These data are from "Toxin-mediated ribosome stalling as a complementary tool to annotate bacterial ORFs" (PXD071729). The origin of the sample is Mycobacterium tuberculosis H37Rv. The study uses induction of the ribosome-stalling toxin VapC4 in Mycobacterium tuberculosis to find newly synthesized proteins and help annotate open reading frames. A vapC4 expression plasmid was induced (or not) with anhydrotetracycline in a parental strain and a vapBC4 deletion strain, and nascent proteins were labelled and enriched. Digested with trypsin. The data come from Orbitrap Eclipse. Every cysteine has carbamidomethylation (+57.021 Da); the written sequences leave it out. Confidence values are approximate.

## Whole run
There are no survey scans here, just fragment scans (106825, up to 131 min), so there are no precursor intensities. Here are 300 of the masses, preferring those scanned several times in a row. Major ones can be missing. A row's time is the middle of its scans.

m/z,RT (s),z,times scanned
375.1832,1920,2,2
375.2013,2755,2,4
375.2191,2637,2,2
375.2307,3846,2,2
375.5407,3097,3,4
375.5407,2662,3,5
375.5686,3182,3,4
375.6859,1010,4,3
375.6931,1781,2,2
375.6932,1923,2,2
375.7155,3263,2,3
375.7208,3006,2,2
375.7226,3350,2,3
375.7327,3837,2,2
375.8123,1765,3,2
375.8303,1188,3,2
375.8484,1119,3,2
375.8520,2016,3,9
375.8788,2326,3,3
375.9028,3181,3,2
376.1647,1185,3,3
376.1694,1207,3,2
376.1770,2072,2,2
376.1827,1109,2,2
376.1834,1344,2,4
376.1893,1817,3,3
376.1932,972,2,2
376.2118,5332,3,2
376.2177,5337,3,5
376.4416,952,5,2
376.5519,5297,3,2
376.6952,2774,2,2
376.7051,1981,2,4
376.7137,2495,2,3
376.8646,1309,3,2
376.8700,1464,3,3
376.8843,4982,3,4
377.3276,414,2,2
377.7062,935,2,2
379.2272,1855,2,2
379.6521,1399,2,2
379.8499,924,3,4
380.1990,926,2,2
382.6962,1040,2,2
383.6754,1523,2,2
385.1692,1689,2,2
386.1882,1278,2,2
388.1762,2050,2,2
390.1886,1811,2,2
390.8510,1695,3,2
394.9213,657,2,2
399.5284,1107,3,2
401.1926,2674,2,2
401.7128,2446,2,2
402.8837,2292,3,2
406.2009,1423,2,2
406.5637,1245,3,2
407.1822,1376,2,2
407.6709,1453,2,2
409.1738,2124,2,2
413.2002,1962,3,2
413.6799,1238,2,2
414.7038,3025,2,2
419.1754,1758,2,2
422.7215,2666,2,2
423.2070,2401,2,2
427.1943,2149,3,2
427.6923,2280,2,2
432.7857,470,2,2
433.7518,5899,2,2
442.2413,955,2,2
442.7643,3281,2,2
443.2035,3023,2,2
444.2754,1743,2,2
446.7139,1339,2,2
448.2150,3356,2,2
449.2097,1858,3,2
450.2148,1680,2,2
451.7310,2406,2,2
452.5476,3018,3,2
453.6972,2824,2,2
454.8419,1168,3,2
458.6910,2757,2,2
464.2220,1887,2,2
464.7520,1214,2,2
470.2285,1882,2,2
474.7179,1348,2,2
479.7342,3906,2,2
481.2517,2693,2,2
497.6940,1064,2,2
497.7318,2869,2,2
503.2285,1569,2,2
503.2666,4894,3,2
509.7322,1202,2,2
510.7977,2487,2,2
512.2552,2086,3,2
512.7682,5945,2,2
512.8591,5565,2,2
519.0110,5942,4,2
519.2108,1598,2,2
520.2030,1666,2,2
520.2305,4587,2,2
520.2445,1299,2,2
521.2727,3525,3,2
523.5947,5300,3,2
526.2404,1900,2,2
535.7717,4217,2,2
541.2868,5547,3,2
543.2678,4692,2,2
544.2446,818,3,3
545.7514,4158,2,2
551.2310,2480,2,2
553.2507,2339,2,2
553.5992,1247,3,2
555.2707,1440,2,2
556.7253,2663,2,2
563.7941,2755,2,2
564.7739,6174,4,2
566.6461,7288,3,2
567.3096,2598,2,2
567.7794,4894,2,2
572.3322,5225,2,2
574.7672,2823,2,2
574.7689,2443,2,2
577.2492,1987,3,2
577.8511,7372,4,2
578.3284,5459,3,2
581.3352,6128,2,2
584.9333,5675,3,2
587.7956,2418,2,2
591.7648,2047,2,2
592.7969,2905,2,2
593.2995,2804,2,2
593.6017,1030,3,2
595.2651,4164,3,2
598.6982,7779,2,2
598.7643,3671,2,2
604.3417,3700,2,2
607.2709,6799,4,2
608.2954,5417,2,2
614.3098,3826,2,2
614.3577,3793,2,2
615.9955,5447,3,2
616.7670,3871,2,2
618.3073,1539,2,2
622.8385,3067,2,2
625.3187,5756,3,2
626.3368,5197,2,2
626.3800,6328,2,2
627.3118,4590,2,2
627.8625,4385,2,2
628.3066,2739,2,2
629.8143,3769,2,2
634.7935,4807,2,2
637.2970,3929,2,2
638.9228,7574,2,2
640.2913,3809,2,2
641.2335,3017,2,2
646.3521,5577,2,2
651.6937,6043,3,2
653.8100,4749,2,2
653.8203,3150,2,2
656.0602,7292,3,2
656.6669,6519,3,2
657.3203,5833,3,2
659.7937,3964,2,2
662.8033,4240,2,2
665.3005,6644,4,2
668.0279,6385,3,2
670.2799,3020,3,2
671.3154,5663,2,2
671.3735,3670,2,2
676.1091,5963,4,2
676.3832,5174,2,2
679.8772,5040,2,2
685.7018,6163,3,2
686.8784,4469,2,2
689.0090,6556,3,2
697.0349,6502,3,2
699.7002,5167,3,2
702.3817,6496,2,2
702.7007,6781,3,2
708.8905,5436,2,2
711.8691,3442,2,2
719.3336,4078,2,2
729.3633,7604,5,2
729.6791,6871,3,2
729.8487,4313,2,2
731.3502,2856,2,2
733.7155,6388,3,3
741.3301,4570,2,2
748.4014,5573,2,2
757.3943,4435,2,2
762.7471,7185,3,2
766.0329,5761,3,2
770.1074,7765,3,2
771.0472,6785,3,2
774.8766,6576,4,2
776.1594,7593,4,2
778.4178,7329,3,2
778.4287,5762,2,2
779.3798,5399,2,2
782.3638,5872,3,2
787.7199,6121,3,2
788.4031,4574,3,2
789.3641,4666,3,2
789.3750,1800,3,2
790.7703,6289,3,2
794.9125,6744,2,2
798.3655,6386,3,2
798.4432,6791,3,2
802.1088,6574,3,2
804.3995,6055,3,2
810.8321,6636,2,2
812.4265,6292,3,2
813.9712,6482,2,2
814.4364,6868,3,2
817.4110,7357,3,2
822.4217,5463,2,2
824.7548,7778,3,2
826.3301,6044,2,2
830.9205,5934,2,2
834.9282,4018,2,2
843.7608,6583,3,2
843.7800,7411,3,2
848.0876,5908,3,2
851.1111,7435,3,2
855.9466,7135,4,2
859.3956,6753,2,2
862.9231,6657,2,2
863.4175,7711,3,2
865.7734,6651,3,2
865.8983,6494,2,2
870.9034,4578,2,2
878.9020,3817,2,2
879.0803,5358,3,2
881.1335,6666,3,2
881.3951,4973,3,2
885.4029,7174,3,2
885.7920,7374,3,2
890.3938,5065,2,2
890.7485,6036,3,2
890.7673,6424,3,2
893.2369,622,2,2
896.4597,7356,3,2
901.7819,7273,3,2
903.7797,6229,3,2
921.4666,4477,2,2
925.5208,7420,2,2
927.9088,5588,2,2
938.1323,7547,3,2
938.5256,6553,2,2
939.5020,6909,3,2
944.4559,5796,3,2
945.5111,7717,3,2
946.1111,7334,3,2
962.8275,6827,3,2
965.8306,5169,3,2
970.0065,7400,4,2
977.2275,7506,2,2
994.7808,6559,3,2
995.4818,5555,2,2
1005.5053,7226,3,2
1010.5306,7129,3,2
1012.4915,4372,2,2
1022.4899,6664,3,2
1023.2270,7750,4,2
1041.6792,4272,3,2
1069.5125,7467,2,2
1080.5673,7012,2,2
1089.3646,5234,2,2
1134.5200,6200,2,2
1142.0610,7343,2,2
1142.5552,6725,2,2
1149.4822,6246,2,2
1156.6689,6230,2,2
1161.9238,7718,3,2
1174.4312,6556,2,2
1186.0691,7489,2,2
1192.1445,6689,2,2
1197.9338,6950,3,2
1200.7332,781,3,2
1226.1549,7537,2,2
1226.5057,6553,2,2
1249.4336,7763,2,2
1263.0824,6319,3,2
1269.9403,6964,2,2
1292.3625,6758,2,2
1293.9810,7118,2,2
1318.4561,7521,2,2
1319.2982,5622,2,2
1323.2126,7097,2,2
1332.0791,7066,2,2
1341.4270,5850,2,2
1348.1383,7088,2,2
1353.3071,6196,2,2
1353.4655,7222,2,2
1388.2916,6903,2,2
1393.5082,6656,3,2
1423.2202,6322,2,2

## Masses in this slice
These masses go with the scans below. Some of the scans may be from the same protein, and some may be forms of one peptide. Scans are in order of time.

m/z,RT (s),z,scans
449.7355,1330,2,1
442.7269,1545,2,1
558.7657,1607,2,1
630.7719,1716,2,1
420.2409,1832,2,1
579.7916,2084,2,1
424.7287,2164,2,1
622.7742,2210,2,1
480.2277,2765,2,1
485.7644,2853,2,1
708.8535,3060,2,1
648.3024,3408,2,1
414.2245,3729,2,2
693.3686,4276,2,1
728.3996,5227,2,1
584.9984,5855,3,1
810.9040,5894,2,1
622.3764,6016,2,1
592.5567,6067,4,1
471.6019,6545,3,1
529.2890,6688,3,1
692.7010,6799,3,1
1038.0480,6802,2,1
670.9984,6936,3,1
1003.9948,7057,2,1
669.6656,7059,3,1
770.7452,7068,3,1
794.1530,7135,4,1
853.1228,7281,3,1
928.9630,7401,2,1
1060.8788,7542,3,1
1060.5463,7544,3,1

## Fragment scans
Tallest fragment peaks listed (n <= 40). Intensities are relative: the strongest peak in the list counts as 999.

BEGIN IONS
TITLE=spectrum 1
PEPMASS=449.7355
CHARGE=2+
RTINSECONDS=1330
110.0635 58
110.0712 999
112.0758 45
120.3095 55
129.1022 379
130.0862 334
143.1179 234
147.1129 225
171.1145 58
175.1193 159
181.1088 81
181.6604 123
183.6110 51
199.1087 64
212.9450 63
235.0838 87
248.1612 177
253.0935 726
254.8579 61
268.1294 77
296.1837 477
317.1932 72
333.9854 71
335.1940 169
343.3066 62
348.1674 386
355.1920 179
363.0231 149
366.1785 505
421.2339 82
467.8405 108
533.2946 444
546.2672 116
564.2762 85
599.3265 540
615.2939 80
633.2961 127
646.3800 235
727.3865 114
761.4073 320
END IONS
Proposed peptide: HDLPTSTK 0.99
From: Conserved hypothetical membrane protein (Rv1565c, O06625)
Ions assigned: 147.1129 -> y1, 248.1612 -> y2, 335.1940 -> y3, 533.2946 -> y5, 646.3800 -> y6, 761.4073 -> y7, 253.0935 -> b2, 366.1785 -> b3, 564.2762 -> b5, 129.1022 -> y1-H2O, 130.0862 -> y1-NH3, 235.0838 -> b2-H2O, 348.1674 -> b3-H2O, 546.2672 -> b5-H2O, 633.2961 -> b6-H2O, 171.1145 -> internal PT-CO, 199.1087 -> internal PT, 110.0712 -> H immonium

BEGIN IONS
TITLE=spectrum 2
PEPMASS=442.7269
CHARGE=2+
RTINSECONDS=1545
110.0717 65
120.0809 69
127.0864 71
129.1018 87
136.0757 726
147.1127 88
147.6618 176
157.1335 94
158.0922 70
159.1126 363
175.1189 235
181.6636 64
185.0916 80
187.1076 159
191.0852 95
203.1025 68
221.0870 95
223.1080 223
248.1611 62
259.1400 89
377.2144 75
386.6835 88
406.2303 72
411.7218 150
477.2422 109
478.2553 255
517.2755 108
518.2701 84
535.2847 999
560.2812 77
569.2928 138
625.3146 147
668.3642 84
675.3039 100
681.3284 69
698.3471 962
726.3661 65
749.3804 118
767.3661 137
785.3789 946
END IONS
Proposed peptide: VSYGTTTR 0.99
From: Inactive dihydropteroate synthase 2 (folP2, P9WNC9)
Ions assigned: 175.1189 -> y1, 377.2144 -> y3, 535.2847 -> y5, 698.3471 -> y6, 785.3789 -> y7, 187.1076 -> b2, 158.0922 -> y1-NH3, 259.1400 -> y2-NH3, 517.2755 -> y5-H2O, 767.3661 -> y7-H2O, 159.1126 -> a2, 185.0916 -> internal TT-H2O, 203.1025 -> internal TT, 136.0757 -> Y immonium

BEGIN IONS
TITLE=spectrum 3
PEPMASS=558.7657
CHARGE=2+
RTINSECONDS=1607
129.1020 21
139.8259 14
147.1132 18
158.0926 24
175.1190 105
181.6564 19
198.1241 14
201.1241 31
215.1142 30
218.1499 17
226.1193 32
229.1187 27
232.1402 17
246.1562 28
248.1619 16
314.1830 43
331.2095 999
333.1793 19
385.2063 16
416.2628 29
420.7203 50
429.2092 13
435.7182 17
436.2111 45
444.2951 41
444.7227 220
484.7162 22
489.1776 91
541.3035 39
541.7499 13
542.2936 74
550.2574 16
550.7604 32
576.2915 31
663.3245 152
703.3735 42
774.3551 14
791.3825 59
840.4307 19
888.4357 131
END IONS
Proposed peptide: GGNPQSCGIAR 0.99
From: Conserved hypothetical membrane protein (Rv1565c, O06625)
Ions assigned: 175.1190 -> y1, 246.1562 -> y2, 416.2628 -> y4, 576.2915 -> y5, 663.3245 -> y6, 791.3825 -> y7, 888.4357 -> y8, 444.7227 -> y8++, 158.0926 -> y1-NH3, 774.3551 -> y7-NH3, 435.7182 -> y8-H2O++, 436.2111 -> y8-NH3++

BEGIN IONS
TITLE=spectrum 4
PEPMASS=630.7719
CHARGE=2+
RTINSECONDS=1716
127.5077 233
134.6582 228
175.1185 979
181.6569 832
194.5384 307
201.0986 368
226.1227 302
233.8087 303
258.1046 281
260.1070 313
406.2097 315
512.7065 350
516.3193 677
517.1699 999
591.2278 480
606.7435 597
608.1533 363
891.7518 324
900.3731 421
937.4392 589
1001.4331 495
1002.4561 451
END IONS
Proposed peptide: VCTSSGSPM[Oxidation]YR 0.90
From: DUF2332 domain-containing protein (Rv0690c, I6Y4G1)
Ions assigned: 175.1185 -> y1, 900.3731 -> y8, 1001.4331 -> y9, 260.1070 -> b2, 937.4392 -> y9-CH4SO

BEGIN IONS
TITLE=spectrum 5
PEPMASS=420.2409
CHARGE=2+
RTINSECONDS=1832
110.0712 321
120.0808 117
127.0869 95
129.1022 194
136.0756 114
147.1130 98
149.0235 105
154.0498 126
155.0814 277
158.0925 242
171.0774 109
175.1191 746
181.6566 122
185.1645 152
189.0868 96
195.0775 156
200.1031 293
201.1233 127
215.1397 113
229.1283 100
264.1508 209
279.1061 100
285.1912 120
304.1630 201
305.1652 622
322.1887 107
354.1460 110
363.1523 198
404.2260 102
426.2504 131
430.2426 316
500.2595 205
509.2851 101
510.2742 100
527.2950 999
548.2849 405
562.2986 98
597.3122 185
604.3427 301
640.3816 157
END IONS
Proposed peptide: AGALPPGTR 0.98
From: HTH-type transcriptional regulator Rv1152 (Rv1152, O06550)
Ions assigned: 175.1191 -> y1, 430.2426 -> y4, 527.2950 -> y5, 264.1508 -> y5++, 640.3816 -> y6, 200.1031 -> b3, 158.0925 -> y1-NH3, 509.2851 -> y5-H2O

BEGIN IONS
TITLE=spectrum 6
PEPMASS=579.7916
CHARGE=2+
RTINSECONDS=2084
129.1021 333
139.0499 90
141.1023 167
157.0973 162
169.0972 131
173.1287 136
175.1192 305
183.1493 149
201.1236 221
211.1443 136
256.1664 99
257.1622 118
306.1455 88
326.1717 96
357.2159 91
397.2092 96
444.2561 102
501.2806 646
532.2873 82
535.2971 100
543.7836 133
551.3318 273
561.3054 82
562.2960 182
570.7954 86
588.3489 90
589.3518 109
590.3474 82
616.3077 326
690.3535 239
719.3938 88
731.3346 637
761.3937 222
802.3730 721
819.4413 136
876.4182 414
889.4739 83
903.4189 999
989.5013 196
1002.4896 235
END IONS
Proposed peptide: GVVTADDGPTAR 0.99
From: Uncharacterized protein (Rv2336, P95232)
Ions assigned: 175.1192 -> y1, 444.2561 -> y4, 501.2806 -> y5, 616.3077 -> y6, 731.3346 -> y7, 802.3730 -> y8, 903.4189 -> y9, 1002.4896 -> y10, 157.0973 -> b2, 256.1664 -> b3, 357.2159 -> b4, 129.1021 -> a2, 173.1287 -> internal VT-CO, 201.1236 -> internal VT
Apparently also in the isolation window: APIDAGTAASQR, 2+, precursor 579.30. Ions: 169.0972 -> b2, 397.2092 -> b4, 532.2873 -> y5, 690.3535 -> y7, 761.3937 -> y8, 876.4182 -> y9, 989.5013 -> y10

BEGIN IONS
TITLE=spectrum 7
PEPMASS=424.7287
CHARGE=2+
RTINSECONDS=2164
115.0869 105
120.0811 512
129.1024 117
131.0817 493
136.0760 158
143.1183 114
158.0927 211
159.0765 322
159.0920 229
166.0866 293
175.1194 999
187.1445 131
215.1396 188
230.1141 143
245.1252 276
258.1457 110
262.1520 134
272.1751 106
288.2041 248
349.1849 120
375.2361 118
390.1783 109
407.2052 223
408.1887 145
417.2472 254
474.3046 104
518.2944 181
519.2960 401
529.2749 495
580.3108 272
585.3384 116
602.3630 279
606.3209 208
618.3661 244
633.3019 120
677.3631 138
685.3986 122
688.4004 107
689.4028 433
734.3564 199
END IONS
Proposed peptide: ELSGLSSR 0.98
From: Conserved hypothetical membrane protein (Rv1565c, O06625)
Ions assigned: 175.1194 -> y1, 262.1520 -> y2, 349.1849 -> y3, 519.2960 -> y5, 606.3209 -> y6, 158.0927 -> y1-NH3, 245.1252 -> y2-NH3, 215.1396 -> a2, 258.1457 -> internal LSG
Apparently also in the isolation window: SAAVTEIR, 2+, precursor 423.74. Ions: 159.0765 -> b2, 230.1141 -> b3, 288.2041 -> y2, 417.2472 -> y3, 518.2944 -> y4, 688.4004 -> y6

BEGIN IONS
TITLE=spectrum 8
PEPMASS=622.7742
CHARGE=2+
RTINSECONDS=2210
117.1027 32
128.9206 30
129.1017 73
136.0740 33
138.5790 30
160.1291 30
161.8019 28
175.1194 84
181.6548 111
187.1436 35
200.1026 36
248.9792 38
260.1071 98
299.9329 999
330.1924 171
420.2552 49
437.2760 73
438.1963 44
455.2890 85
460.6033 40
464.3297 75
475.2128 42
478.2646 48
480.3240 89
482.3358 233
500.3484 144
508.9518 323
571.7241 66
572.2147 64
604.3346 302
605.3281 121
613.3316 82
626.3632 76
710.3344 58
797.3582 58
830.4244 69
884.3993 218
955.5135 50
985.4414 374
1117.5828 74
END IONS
Relative to scan 4, this peptide measures about 16.00 Da lighter. The peaks in common include that scan's b2 and y1. Shifted by that mass: scan 4's y9 to 985.4414.
Proposed peptide: VCTSSGSPMYR 0.99
From: DUF2332 domain-containing protein (Rv0690c, I6Y4G1)
Ions assigned: 175.1194 -> y1, 710.3344 -> y6, 797.3582 -> y7, 884.3993 -> y8, 985.4414 -> y9, 260.1071 -> b2, 136.0740 -> Y immonium

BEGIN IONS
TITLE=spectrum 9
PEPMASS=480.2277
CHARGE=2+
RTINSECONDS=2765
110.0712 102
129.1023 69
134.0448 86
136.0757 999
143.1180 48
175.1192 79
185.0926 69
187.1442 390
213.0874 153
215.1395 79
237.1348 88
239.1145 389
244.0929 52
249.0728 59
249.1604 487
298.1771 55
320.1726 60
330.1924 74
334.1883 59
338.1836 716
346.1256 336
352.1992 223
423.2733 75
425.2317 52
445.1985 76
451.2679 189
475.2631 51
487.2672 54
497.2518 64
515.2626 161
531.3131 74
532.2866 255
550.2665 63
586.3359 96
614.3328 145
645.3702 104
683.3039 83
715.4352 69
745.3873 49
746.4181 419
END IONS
Proposed peptide: YLTHVPDD 0.99
From: HTH-type transcriptional regulator Rv1152 (Rv1152, O06550)
Ions assigned: 134.0448 -> y1, 249.0728 -> y2, 346.1256 -> y3, 445.1985 -> y4, 683.3039 -> y6, 515.2626 -> b4, 614.3328 -> b5, 497.2518 -> b4-H2O, 249.1604 -> a2, 487.2672 -> a4, 586.3359 -> a5, 320.1726 -> internal THV-H2O, 334.1883 -> internal HVP, 338.1836 -> internal THV, 352.1992 -> internal LTH, 451.2679 -> internal LTHV, 110.0712 -> H immonium, 136.0757 -> Y immonium
Apparently also in the isolation window: TITIGAAGTR, 2+, precursor 480.78. Ions: 175.1192 -> y1, 215.1395 -> b2, 475.2631 -> y5, 532.2866 -> y6, 645.3702 -> y7, 746.4181 -> y8

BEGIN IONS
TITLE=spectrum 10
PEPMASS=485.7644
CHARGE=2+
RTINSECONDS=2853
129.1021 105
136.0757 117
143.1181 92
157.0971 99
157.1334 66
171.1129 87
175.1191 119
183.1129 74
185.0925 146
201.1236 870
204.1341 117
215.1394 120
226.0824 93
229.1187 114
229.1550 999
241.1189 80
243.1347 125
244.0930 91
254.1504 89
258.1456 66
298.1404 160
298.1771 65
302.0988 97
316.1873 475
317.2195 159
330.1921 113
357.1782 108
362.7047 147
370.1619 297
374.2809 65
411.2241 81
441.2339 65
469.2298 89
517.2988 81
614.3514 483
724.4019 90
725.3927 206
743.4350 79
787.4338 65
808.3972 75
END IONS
Proposed peptide: DIQPAELGK 0.99
From: Possible conserved membrane or secreted protein (Rv2969c, O33272)
Ions assigned: 204.1341 -> y2, 317.2195 -> y3, 517.2988 -> y5, 614.3514 -> y6, 229.1187 -> b2, 357.1782 -> b3, 129.1021 -> y1-H2O, 724.4019 -> y7-H2O, 362.7047 -> y7-H2O++, 201.1236 -> a2, 298.1404 -> internal PAE, 411.2241 -> internal PAEL

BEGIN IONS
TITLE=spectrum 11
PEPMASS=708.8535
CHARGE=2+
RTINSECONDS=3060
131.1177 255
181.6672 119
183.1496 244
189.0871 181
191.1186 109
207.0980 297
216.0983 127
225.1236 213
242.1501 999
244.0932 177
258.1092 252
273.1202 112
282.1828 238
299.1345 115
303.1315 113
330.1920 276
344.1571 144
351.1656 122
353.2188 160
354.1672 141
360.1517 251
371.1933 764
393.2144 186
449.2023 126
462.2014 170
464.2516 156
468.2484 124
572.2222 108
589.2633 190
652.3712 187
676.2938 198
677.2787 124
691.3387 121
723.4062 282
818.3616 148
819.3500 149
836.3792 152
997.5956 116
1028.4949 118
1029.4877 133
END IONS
Proposed peptide: LQEPIAAGSTAGNTS 0.99
From: Acetyltransferase (Rv3916c, O53594)
Ions assigned: 207.0980 -> y2, 449.2023 -> y5, 836.3792 -> y10, 242.1501 -> b2, 371.1933 -> b3, 468.2484 -> b4, 652.3712 -> b6, 723.4062 -> b7, 189.0871 -> y2-H2O, 303.1315 -> y3-H2O, 360.1517 -> y4-H2O, 676.2938 -> y8-H2O, 677.2787 -> y8-NH3, 818.3616 -> y10-H2O, 819.3500 -> y10-NH3, 1028.4949 -> y12-H2O, 1029.4877 -> y12-NH3, 225.1236 -> b2-NH3, 354.1672 -> b3-NH3, 216.0983 -> internal NT, 258.1092 -> internal QE, 273.1202 -> internal GNT, 282.1828 -> internal PIA, 344.1571 -> internal TAGN, 353.2188 -> internal PIAA

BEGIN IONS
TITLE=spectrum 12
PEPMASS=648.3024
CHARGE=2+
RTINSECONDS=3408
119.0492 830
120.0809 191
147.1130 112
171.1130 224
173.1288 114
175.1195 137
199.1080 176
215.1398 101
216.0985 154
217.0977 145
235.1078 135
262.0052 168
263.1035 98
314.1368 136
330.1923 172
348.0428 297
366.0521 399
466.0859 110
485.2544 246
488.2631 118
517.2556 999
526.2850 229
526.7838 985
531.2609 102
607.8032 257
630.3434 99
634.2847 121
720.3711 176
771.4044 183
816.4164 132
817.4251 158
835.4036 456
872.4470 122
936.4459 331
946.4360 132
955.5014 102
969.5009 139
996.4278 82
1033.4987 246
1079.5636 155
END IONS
Proposed peptide: FDPTDAAM[Oxidation]AAAAK 0.90
From: HTH-type transcriptional regulator Rv1152 (Rv1152, O06550)
Ions assigned: 147.1130 -> y1, 720.3711 -> y8, 835.4036 -> y9, 936.4459 -> y10, 1033.4987 -> y11, 517.2556 -> y11++, 263.1035 -> b2, 771.4044 -> y9-CH4SO, 872.4470 -> y10-CH4SO, 969.5009 -> y11-CH4SO, 485.2544 -> y11-CH4SO++, 235.1078 -> a2, 314.1368 -> internal DPT, 120.0809 -> F immonium

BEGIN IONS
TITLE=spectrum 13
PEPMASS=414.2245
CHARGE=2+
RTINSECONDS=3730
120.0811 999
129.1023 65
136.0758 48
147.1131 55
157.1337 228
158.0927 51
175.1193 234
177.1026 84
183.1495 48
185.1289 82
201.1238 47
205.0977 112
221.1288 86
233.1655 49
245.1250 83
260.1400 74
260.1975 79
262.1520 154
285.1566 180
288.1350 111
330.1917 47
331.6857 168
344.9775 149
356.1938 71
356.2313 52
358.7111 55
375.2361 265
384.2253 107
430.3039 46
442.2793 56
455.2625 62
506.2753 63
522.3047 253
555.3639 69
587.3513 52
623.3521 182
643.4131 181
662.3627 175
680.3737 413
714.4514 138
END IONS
Proposed peptide: FGTFISR 0.99
From: HTH-type transcriptional regulator Rv1152 (Rv1152, O06550)
Ions assigned: 175.1193 -> y1, 262.1520 -> y2, 375.2361 -> y3, 522.3047 -> y4, 623.3521 -> y5, 680.3737 -> y6, 205.0977 -> b2, 158.0927 -> y1-NH3, 245.1250 -> y2-NH3, 662.3627 -> y6-H2O, 331.6857 -> y6-H2O++, 288.1350 -> b3-H2O, 177.1026 -> a2, 201.1238 -> internal IS, 120.0811 -> F immonium

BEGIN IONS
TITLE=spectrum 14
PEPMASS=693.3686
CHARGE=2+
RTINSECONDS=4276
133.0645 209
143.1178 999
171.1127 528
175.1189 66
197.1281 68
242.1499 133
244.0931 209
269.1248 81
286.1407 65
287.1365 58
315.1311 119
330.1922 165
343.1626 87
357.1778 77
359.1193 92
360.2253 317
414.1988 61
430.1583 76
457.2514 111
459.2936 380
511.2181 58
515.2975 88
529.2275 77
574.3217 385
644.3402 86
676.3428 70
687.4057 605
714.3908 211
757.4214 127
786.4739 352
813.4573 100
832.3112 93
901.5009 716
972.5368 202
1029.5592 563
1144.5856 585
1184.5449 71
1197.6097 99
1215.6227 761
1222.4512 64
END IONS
Proposed peptide: AVADGADVIDVGGVK 0.99
From: Inactive dihydropteroate synthase 2 (folP2, P9WNC9)
Ions assigned: 360.2253 -> y4, 459.2936 -> y5, 574.3217 -> y6, 687.4057 -> y7, 786.4739 -> y8, 901.5009 -> y9, 972.5368 -> y10, 1029.5592 -> y11, 1144.5856 -> y12, 1215.6227 -> y13, 171.1127 -> b2, 242.1499 -> b3, 357.1778 -> b4, 414.1988 -> b5, 1197.6097 -> y13-H2O, 143.1178 -> a2, 244.0931 -> internal ADG, 286.1407 -> internal VAD, 315.1311 -> internal ADGA, 343.1626 -> internal VADG, 359.1193 -> internal DGAD

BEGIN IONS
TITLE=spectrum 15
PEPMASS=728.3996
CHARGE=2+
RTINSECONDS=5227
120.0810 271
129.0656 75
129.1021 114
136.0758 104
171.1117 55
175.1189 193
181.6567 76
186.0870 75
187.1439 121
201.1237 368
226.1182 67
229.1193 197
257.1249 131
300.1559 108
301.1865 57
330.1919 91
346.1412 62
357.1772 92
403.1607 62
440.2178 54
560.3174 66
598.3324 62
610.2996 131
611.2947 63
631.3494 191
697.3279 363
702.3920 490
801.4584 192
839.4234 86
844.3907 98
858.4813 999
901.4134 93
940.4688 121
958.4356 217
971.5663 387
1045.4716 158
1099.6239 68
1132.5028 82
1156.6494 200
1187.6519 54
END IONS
Proposed peptide: DLAGQLGVAANTVAR 0.99
From: HTH-type transcriptional regulator Rv1152 (Rv1152, O06550)
Ions assigned: 175.1189 -> y1, 560.3174 -> y5, 631.3494 -> y6, 702.3920 -> y7, 801.4584 -> y8, 858.4813 -> y9, 971.5663 -> y10, 1099.6239 -> y11, 1156.6494 -> y12, 229.1193 -> b2, 300.1559 -> b3, 357.1772 -> b4, 201.1237 -> a2, 129.0656 -> internal AG, 171.1117 -> internal LG, 186.0870 -> internal GQ, 257.1249 -> internal AGQ

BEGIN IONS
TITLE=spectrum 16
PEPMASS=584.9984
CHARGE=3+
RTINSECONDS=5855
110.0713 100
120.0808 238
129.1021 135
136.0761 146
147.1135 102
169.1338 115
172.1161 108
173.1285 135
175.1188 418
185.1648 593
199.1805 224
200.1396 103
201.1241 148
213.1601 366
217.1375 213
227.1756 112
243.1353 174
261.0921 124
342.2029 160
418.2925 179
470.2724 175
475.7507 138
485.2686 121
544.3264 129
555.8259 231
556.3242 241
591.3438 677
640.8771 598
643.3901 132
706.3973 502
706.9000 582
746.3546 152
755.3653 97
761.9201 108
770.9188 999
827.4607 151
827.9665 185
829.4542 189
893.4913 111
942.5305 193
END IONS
Proposed peptide: VLEMVASIQGVRPPTR 0.99
From: Inactive dihydropteroate synthase 2 (folP2, P9WNC9)
Ions assigned: 175.1188 -> y1, 470.2724 -> y4, 555.8259 -> y10++, 591.3438 -> y11++, 640.8771 -> y12++, 706.3973 -> y13++, 770.9188 -> y14++, 827.4607 -> y15++, 213.1601 -> b2, 342.2029 -> b3, 893.4913 -> y8-NH3, 761.9201 -> y14-H2O++, 185.1648 -> a2, 173.1285 -> internal SI-CO, 201.1241 -> internal SI, 243.1353 -> internal LE, 261.0921 -> internal EM, 556.3242 -> y10++ M+1, 706.9000 -> y13++ M+1, 827.9665 -> y15++ M+1

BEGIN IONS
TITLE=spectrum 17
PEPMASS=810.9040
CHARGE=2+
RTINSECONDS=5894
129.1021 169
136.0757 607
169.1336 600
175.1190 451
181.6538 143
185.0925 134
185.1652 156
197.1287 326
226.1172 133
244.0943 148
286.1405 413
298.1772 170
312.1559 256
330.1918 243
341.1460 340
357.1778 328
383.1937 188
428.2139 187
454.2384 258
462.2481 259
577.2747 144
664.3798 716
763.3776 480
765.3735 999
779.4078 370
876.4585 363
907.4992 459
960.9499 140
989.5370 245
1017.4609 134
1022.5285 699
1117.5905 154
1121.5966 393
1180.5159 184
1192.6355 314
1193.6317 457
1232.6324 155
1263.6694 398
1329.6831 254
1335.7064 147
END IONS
Proposed peptide: GAYPDQLISVDTWR 0.99
From: Inactive dihydropteroate synthase 2 (folP2, P9WNC9)
Ions assigned: 175.1190 -> y1, 462.2481 -> y3, 577.2747 -> y4, 763.3776 -> y6, 876.4585 -> y7, 989.5370 -> y8, 1117.5905 -> y9, 1232.6324 -> y10, 1329.6831 -> y11, 341.1460 -> internal PDQ, 136.0757 -> Y immonium
Apparently also in the isolation window: GDLAAAVDKDGTAFLR, 2+, precursor 810.42. Ions: 286.1405 -> b3, 357.1778 -> b4, 428.2139 -> b5, 664.3798 -> y6, 779.4078 -> y7, 907.4992 -> y8, 1022.5285 -> y9, 1121.5966 -> y10, 1192.6355 -> y11, 1263.6694 -> y12

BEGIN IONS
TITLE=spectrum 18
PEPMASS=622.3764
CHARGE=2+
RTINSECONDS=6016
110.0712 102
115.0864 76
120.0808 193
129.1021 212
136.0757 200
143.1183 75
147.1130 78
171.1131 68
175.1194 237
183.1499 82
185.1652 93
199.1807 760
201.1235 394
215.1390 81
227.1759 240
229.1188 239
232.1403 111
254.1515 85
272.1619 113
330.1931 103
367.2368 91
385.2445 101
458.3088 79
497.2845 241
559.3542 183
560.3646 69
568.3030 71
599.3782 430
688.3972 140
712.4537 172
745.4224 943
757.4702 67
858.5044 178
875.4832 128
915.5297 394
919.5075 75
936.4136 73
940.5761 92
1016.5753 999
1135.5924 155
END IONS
Proposed peptide: unknown
Several fragments fit a peptide of similar m/z: LITGIGETLLGR, 2+, precursor 621.88. Ions: 175.1194 -> y1, 227.1759 -> b2, 232.1403 -> y2, 385.2445 -> b4, 458.3088 -> y4, 559.3542 -> y5, 688.3972 -> y6, 745.4224 -> y7, 858.5044 -> y8, 915.5297 -> y9, 1016.5753 -> y10

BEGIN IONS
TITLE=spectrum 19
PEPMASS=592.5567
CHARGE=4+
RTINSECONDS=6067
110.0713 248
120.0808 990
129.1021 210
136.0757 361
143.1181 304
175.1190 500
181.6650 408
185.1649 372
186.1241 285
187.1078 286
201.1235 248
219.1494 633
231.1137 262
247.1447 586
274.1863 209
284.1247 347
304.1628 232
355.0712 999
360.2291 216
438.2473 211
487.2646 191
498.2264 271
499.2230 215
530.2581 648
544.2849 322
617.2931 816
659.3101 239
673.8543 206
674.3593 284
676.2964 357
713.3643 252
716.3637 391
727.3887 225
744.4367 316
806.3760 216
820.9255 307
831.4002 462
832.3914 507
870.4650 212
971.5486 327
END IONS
Proposed peptide: unknown

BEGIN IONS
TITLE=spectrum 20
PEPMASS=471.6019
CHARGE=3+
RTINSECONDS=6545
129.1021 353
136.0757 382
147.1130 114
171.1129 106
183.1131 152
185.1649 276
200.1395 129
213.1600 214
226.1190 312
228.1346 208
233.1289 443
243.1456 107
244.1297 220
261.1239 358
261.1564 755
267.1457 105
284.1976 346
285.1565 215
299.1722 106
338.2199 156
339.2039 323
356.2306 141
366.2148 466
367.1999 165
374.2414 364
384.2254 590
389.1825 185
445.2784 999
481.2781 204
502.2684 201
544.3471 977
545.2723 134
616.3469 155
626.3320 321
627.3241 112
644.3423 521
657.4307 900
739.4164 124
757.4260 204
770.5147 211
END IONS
Proposed peptide: IGELTFDVIHLR 0.45; or VIAFIIIFGMCK with an M+1 precursor 0.15
From: Conserved protein (Rv1637c, O06154), if the peptide is right
Ions assigned (first sequence): 171.1129 -> b2
Apparently also in the isolation window: QVGVPYILVALNK, 3+, precursor 471.95. Ions: 147.1130 -> y1, 228.1346 -> b2, 261.1564 -> y2, 285.1565 -> b3, 374.2414 -> y3, 384.2254 -> b4, 445.2784 -> y4, 481.2781 -> b5, 544.3471 -> y5, 644.3423 -> b6, 657.4307 -> y6, 757.4260 -> b7, 770.5147 -> y7

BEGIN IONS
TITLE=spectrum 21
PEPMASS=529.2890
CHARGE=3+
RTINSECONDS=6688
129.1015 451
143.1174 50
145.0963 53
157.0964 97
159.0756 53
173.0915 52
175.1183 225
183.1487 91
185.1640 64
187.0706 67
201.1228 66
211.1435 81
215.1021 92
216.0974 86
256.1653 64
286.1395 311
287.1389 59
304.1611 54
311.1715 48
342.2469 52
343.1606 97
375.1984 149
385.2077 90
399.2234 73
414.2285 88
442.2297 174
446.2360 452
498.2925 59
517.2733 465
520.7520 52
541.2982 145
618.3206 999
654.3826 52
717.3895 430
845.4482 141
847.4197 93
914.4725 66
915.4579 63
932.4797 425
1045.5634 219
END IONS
Proposed peptide: GVVDAVISQVTAAAER 0.99
From: Inactive dihydropteroate synthase 2 (folP2, P9WNC9)
Ions assigned: 175.1183 -> y1, 304.1611 -> y2, 375.1984 -> y3, 446.2360 -> y4, 517.2733 -> y5, 618.3206 -> y6, 717.3895 -> y7, 845.4482 -> y8, 932.4797 -> y9, 1045.5634 -> y10, 157.0964 -> b2, 256.1653 -> b3, 442.2297 -> b5, 541.2982 -> b6, 654.3826 -> b7, 914.4725 -> y9-H2O, 915.4579 -> y9-NH3, 129.1015 -> a2, 145.0963 -> internal TA-CO, 159.0756 -> internal DA-CO, 173.0915 -> internal TA, 187.0706 -> internal DA, 201.1228 -> internal IS, 215.1021 -> internal VD, 216.0974 -> internal SQ, 286.1395 -> internal VDA, 343.1606 -> internal AAAE, 385.2077 -> internal VVDA, 399.2234 -> internal DAVI

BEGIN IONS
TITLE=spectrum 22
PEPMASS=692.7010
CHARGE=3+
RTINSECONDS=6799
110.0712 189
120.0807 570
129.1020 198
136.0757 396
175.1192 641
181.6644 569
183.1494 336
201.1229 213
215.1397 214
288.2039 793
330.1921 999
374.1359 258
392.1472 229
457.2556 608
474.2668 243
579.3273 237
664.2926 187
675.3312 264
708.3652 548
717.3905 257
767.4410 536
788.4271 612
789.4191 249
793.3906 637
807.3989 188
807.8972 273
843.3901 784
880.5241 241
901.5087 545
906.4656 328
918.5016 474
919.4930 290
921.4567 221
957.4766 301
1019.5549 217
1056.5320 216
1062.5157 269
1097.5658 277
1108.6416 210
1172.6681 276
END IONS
Proposed peptide: FPTAPVSADAVLLTSMGIER with an M+1 precursor 0.90
From: Acetyltransferase (Rv3916c, O53594)
Ions assigned: 175.1192 -> y1, 474.2668 -> y4, 793.3906 -> y7, 906.4656 -> y8, 1019.5549 -> y9, 957.4766 -> b10, 1056.5320 -> b11, 120.0807 -> F immonium

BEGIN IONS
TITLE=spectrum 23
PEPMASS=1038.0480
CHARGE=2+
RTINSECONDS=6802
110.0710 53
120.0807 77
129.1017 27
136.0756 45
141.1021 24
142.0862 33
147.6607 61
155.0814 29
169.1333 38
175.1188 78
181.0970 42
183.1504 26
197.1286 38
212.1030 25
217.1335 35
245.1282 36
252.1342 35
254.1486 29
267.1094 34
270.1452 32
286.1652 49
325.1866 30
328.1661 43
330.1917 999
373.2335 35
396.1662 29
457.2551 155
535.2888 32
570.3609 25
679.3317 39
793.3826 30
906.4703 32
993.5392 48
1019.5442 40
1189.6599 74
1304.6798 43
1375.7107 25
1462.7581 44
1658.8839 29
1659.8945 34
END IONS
Proposed peptide: FPTAPVSADAVLLTSMGIER 0.99
From: Acetyltransferase (Rv3916c, O53594)
Ions assigned: 175.1188 -> y1, 793.3826 -> y7, 906.4703 -> y8, 1019.5442 -> y9, 1189.6599 -> y11, 1304.6798 -> y12, 1375.7107 -> y13, 1462.7581 -> y14, 1658.8839 -> y16, 245.1282 -> b2, 328.1661 -> b3-H2O, 217.1335 -> a2, 252.1342 -> internal PTA-H2O, 270.1452 -> internal PTA, 120.0807 -> F immonium, 1659.8945 -> y16 M+1

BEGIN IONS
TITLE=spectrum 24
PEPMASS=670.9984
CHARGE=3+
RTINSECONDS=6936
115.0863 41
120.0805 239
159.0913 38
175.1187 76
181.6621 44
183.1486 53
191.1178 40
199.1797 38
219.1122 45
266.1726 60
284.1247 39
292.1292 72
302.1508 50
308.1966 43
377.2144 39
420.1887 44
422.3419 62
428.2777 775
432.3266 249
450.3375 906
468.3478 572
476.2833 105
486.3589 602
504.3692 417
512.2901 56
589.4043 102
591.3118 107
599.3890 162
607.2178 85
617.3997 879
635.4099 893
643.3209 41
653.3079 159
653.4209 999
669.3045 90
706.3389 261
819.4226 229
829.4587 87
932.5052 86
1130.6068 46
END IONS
Proposed peptide: TW[Trp->Kynurenin]QPADFTQLLDDVTTR 0.40
From: Conserved protein (Rv1637c, O06154), if the peptide is right
Ions assigned: 175.1187 -> y1, 377.2144 -> y3, 476.2833 -> y4, 591.3118 -> y5, 706.3389 -> y6, 819.4226 -> y7, 932.5052 -> y8, 292.1292 -> b2, 420.1887 -> b3, 120.0805 -> F immonium, 159.0913 -> W immonium

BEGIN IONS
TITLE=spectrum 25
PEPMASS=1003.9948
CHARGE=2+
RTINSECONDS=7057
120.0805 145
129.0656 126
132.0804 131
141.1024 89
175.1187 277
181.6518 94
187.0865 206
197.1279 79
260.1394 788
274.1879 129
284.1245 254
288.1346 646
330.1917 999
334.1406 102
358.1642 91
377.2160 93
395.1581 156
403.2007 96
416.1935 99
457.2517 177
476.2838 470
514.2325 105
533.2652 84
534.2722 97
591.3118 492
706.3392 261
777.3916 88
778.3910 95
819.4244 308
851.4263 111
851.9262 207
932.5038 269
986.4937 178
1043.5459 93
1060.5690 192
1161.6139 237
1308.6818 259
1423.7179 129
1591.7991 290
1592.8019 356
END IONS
Proposed peptide: TWQPADFTQLLDDVTTR 0.99
From: Conserved protein (Rv1637c, O06154)
Ions assigned: 175.1187 -> y1, 377.2160 -> y3, 476.2838 -> y4, 591.3118 -> y5, 706.3392 -> y6, 819.4244 -> y7, 932.5038 -> y8, 1060.5690 -> y9, 1161.6139 -> y10, 1308.6818 -> y11, 1423.7179 -> y12, 1591.7991 -> y14, 288.1346 -> b2, 416.1935 -> b3, 1043.5459 -> y9-NH3, 851.4263 -> y15-H2O++, 851.9262 -> y15-NH3++, 260.1394 -> a2, 284.1245 -> internal PAD, 334.1406 -> internal ADF, 120.0805 -> F immonium, 1592.8019 -> y14 M+1

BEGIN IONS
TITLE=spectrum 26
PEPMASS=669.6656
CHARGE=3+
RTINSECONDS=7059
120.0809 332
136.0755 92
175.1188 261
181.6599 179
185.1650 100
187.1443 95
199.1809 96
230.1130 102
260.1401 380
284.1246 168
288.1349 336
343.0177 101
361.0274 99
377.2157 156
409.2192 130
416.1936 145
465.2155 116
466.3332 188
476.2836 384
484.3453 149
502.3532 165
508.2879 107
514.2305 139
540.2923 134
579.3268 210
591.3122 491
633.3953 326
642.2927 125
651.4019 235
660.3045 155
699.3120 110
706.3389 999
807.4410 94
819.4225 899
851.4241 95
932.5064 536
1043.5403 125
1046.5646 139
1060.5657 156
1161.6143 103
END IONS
The same neutral mass as scan 25, in a different charge state and at about the same time. The peaks in common include that scan's y3, y4, y5, y6, y7, y8, y9 and y10.
Proposed peptide: TWQPADFTQLLDDVTTR 0.99
From: Conserved protein (Rv1637c, O06154)
Ions assigned: 175.1188 -> y1, 377.2157 -> y3, 476.2836 -> y4, 591.3122 -> y5, 706.3389 -> y6, 819.4225 -> y7, 932.5064 -> y8, 1060.5657 -> y9, 1161.6143 -> y10, 288.1349 -> b2, 416.1936 -> b3, 699.3120 -> b6, 1043.5403 -> y9-NH3, 851.4241 -> y15-H2O++, 260.1401 -> a2, 230.1130 -> internal TQ, 284.1246 -> internal PAD, 660.3045 -> internal PADFTQ, 120.0809 -> F immonium

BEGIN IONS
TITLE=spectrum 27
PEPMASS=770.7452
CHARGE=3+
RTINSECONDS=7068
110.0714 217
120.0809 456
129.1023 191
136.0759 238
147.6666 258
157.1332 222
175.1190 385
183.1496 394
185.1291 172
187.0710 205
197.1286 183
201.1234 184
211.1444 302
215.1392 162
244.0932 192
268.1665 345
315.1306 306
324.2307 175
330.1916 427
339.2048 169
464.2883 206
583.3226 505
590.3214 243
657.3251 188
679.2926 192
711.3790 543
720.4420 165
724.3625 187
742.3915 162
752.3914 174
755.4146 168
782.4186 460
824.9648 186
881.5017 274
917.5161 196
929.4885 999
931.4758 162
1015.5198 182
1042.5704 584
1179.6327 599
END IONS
Proposed peptide: ADQYALALTAIHLFAGAPPVDR 0.99
From: Serine/threonine-protein kinase PknI (pknI, P9WI69)
Ions assigned: 175.1190 -> y1, 583.3226 -> y5, 711.3790 -> y7, 782.4186 -> y8, 929.4885 -> y9, 1042.5704 -> y10, 1179.6327 -> y11, 590.3214 -> y11++, 824.9648 -> y16++, 881.5017 -> y17++, 187.0710 -> b2, 315.1306 -> b3, 157.1332 -> internal AL-CO, 185.1291 -> internal AL, 197.1286 -> internal PV, 215.1392 -> internal LT, 244.0932 -> internal DQ, 110.0714 -> H immonium, 120.0809 -> F immonium, 136.0759 -> Y immonium

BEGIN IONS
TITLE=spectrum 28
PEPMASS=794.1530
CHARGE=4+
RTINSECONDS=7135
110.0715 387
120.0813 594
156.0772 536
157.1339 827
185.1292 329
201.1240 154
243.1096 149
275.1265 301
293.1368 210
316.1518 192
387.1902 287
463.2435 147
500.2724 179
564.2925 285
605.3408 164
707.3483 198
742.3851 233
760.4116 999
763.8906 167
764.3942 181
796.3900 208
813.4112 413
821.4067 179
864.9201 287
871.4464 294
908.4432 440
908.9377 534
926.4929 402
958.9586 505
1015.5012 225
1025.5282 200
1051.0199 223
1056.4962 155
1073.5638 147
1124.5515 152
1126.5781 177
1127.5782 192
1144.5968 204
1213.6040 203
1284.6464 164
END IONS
Proposed peptide: ALSDLANQLFALTSSDIEASTHQPVTGLHH 0.99
From: Uncharacterized protein Rv2632c (Rv2632c, P9WL61)
Ions assigned: 156.0772 -> y1, 293.1368 -> y2, 463.2435 -> y4, 564.2925 -> y5, 760.4116 -> y7, 1025.5282 -> y9, 1126.5781 -> y10, 1213.6040 -> y11, 1284.6464 -> y12, 707.3483 -> y13++, 763.8906 -> y14++, 821.4067 -> y15++, 864.9201 -> y16++, 908.4432 -> y17++, 958.9586 -> y18++, 1015.5012 -> y19++, 1051.0199 -> y20++, 1124.5515 -> y21++, 185.1292 -> b2, 387.1902 -> b4, 500.2724 -> b5, 813.4112 -> b8, 926.4929 -> b9, 1073.5638 -> b10, 1144.5968 -> b11, 275.1265 -> y2-H2O, 871.4464 -> y8-NH3, 796.3900 -> b8-NH3, 1127.5782 -> b11-NH3, 157.1339 -> a2, 201.1240 -> internal LS, 243.1096 -> internal NQ, 316.1518 -> internal LSD, 605.3408 -> internal PVTGLH, 110.0715 -> H immonium, 120.0813 -> F immonium, 764.3942 -> y14++ M+1, 908.9377 -> y17++ M+1

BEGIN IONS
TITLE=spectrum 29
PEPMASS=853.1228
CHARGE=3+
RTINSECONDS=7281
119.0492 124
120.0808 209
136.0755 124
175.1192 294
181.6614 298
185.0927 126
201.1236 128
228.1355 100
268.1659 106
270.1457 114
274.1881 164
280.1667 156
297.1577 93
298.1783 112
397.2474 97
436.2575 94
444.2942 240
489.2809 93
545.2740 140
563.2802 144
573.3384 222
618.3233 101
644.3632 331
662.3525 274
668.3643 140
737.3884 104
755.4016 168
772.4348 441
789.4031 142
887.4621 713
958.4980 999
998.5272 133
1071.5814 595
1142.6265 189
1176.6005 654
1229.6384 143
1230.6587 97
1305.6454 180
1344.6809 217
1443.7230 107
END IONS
Proposed peptide: TSNDLLLVPSIVEPSNFLENISR 0.60
From: Uncharacterized protein (Rv2336, P95232), if the peptide is right
Ions assigned: 175.1192 -> y1, 489.2809 -> y4, 618.3233 -> y5, 1176.6005 -> y10, 1305.6454 -> y11, 120.0808 -> F immonium

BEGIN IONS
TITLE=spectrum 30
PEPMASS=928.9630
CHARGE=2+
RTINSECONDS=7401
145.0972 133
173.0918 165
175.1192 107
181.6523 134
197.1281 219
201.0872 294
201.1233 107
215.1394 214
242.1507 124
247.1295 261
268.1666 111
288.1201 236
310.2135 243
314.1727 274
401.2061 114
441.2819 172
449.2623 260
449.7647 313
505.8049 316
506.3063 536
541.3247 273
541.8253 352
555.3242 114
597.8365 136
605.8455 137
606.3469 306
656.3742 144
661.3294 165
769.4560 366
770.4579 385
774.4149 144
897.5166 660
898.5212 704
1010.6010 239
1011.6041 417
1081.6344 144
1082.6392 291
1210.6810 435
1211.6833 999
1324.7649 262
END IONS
Proposed peptide: unknown
Several fragments fit a peptide of similar m/z: KGAALNTIQIAELLTADL, 2+, precursor 928.03. Ions: 247.1295 -> y2, 441.2819 -> b5, 555.3242 -> b6, 656.3742 -> b7, 769.4560 -> b8, 897.5166 -> b9, 1010.6010 -> b10, 1081.6344 -> b11, 1210.6810 -> b12

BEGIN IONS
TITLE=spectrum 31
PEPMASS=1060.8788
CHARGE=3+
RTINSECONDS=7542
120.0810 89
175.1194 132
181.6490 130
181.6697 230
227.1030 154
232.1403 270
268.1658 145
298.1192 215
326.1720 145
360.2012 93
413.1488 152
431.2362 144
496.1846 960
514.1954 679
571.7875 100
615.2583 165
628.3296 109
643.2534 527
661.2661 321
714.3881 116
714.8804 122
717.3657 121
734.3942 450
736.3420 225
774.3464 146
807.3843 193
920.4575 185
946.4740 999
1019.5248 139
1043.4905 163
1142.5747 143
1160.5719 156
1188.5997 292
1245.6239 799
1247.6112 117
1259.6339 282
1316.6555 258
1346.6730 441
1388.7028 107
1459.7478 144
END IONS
Proposed peptide: ALGDTGLTSTGSVLATLAYAAPEVLAGQGFDGR with an M+1 precursor 0.90
From: Serine/threonine-protein kinase PknJ (pknJ, P9WI67)
Ions assigned: 175.1194 -> y1, 232.1403 -> y2, 736.3420 -> y7, 807.3843 -> y8, 920.4575 -> y9, 1019.5248 -> y10, 1245.6239 -> y12, 1316.6555 -> y13, 628.3296 -> b7, 1160.5719 -> b13, 1043.4905 -> b12-H2O, 1142.5747 -> b13-H2O, 326.1720 -> internal PEV, 120.0810 -> F immonium

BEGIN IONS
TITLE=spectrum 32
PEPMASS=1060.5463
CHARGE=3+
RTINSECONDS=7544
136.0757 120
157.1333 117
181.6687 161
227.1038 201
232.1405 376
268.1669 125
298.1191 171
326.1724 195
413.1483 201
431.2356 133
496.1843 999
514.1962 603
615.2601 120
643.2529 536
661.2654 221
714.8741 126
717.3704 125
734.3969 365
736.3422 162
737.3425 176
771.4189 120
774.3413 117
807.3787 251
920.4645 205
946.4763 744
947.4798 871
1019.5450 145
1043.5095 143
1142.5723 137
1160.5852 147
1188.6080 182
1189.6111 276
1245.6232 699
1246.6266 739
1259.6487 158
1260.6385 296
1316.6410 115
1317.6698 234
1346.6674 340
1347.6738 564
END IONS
Proposed peptide: ALGDTGLTSTGSVLATLAYAAPEVLAGQGFDGR 0.90
From: Serine/threonine-protein kinase PknJ (pknJ, P9WI67)
Ions assigned: 232.1405 -> y2, 736.3422 -> y7, 807.3787 -> y8, 920.4645 -> y9, 1019.5450 -> y10, 1245.6232 -> y12, 1160.5852 -> b13, 1043.5095 -> b12-H2O, 1142.5723 -> b13-H2O, 157.1333 -> a2, 326.1724 -> internal PEV, 136.0757 -> Y immonium, 1246.6266 -> y12 M+1

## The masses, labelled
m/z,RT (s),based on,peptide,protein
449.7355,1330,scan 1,HDLPTSTK,Conserved hypothetical membrane protein (O06625)
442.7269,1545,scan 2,VSYGTTTR,folP2
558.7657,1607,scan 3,GGNPQSCGIAR,Conserved hypothetical membrane protein (O06625)
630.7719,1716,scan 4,VCTSSGSPM[Oxidation]YR,DUF2332 domain-containing protein (I6Y4G1)
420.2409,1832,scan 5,AGALPPGTR,Rv1152
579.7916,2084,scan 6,GVVTADDGPTAR,Uncharacterized protein (P95232)
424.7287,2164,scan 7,ELSGLSSR,Conserved hypothetical membrane protein (O06625)
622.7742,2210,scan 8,VCTSSGSPMYR,DUF2332 domain-containing protein (I6Y4G1)
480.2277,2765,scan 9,YLTHVPDD,Rv1152
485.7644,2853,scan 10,DIQPAELGK,Possible conserved membrane or secreted protein (O33272)
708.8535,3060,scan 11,LQEPIAAGSTAGNTS,Acetyltransferase (O53594)
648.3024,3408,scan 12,FDPTDAAM[Oxidation]AAAAK,Rv1152
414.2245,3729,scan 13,FGTFISR,Rv1152
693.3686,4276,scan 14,AVADGADVIDVGGVK,folP2
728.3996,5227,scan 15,DLAGQLGVAANTVAR,Rv1152
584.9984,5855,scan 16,VLEMVASIQGVRPPTR,folP2
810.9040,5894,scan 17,GAYPDQLISVDTWR,folP2
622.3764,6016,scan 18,unknown,-
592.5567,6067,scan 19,unknown,-
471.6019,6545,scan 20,IGELTFDVIHLR (only a guess),"Conserved protein (O06154), if the peptide is right"
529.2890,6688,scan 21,GVVDAVISQVTAAAER,folP2
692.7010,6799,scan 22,FPTAPVSADAVLLTSMGIER with an M+1 precursor,Acetyltransferase (O53594)
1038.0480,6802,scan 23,FPTAPVSADAVLLTSMGIER,Acetyltransferase (O53594)
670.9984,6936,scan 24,TW[Trp->Kynurenin]QPADFTQLLDDVTTR (only a guess),"Conserved protein (O06154), if the peptide is right"
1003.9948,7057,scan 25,TWQPADFTQLLDDVTTR,Conserved protein (O06154)
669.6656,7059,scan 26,TWQPADFTQLLDDVTTR,Conserved protein (O06154)
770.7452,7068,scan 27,ADQYALALTAIHLFAGAPPVDR,pknI
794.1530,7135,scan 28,ALSDLANQLFALTSSDIEASTHQPVTGLHH,Rv2632c
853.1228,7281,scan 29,TSNDLLLVPSIVEPSNFLENISR (uncertain),"Uncharacterized protein (P95232), if the peptide is right"
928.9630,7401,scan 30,unknown,-
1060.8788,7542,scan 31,ALGDTGLTSTGSVLATLAYAAPEVLAGQGFDGR with an M+1 precursor,pknJ
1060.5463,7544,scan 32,ALGDTGLTSTGSVLATLAYAAPEVLAGQGFDGR,pknJ

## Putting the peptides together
- Scans 1, 3 and 7: 3 peptides of Conserved hypothetical membrane protein (Rv1565c, O06625). These scans cover residues 445-452, 480-487 and 645-655 of its 729 residues.
- Scans 2, 14, 16, 17 and 21: 5 peptides of Inactive dihydropteroate synthase 2 (folP2, P9WNC9). These scans cover residues 74-88, 113-126, 180-203 and 297-312 of its 318 residues.
- Scans 5, 9, 12, 13 and 15: 5 peptides of HTH-type transcriptional regulator Rv1152 (Rv1152, O06550). These scans cover residues 31-39, 45-59, 76-95 and 114-121 of its 121 residues.
- Scans 11, 22 and 23: 2 peptides of Acetyltransferase (Rv3916c, O53594). These scans cover residues 96-115 and 230-244 of its 244 residues.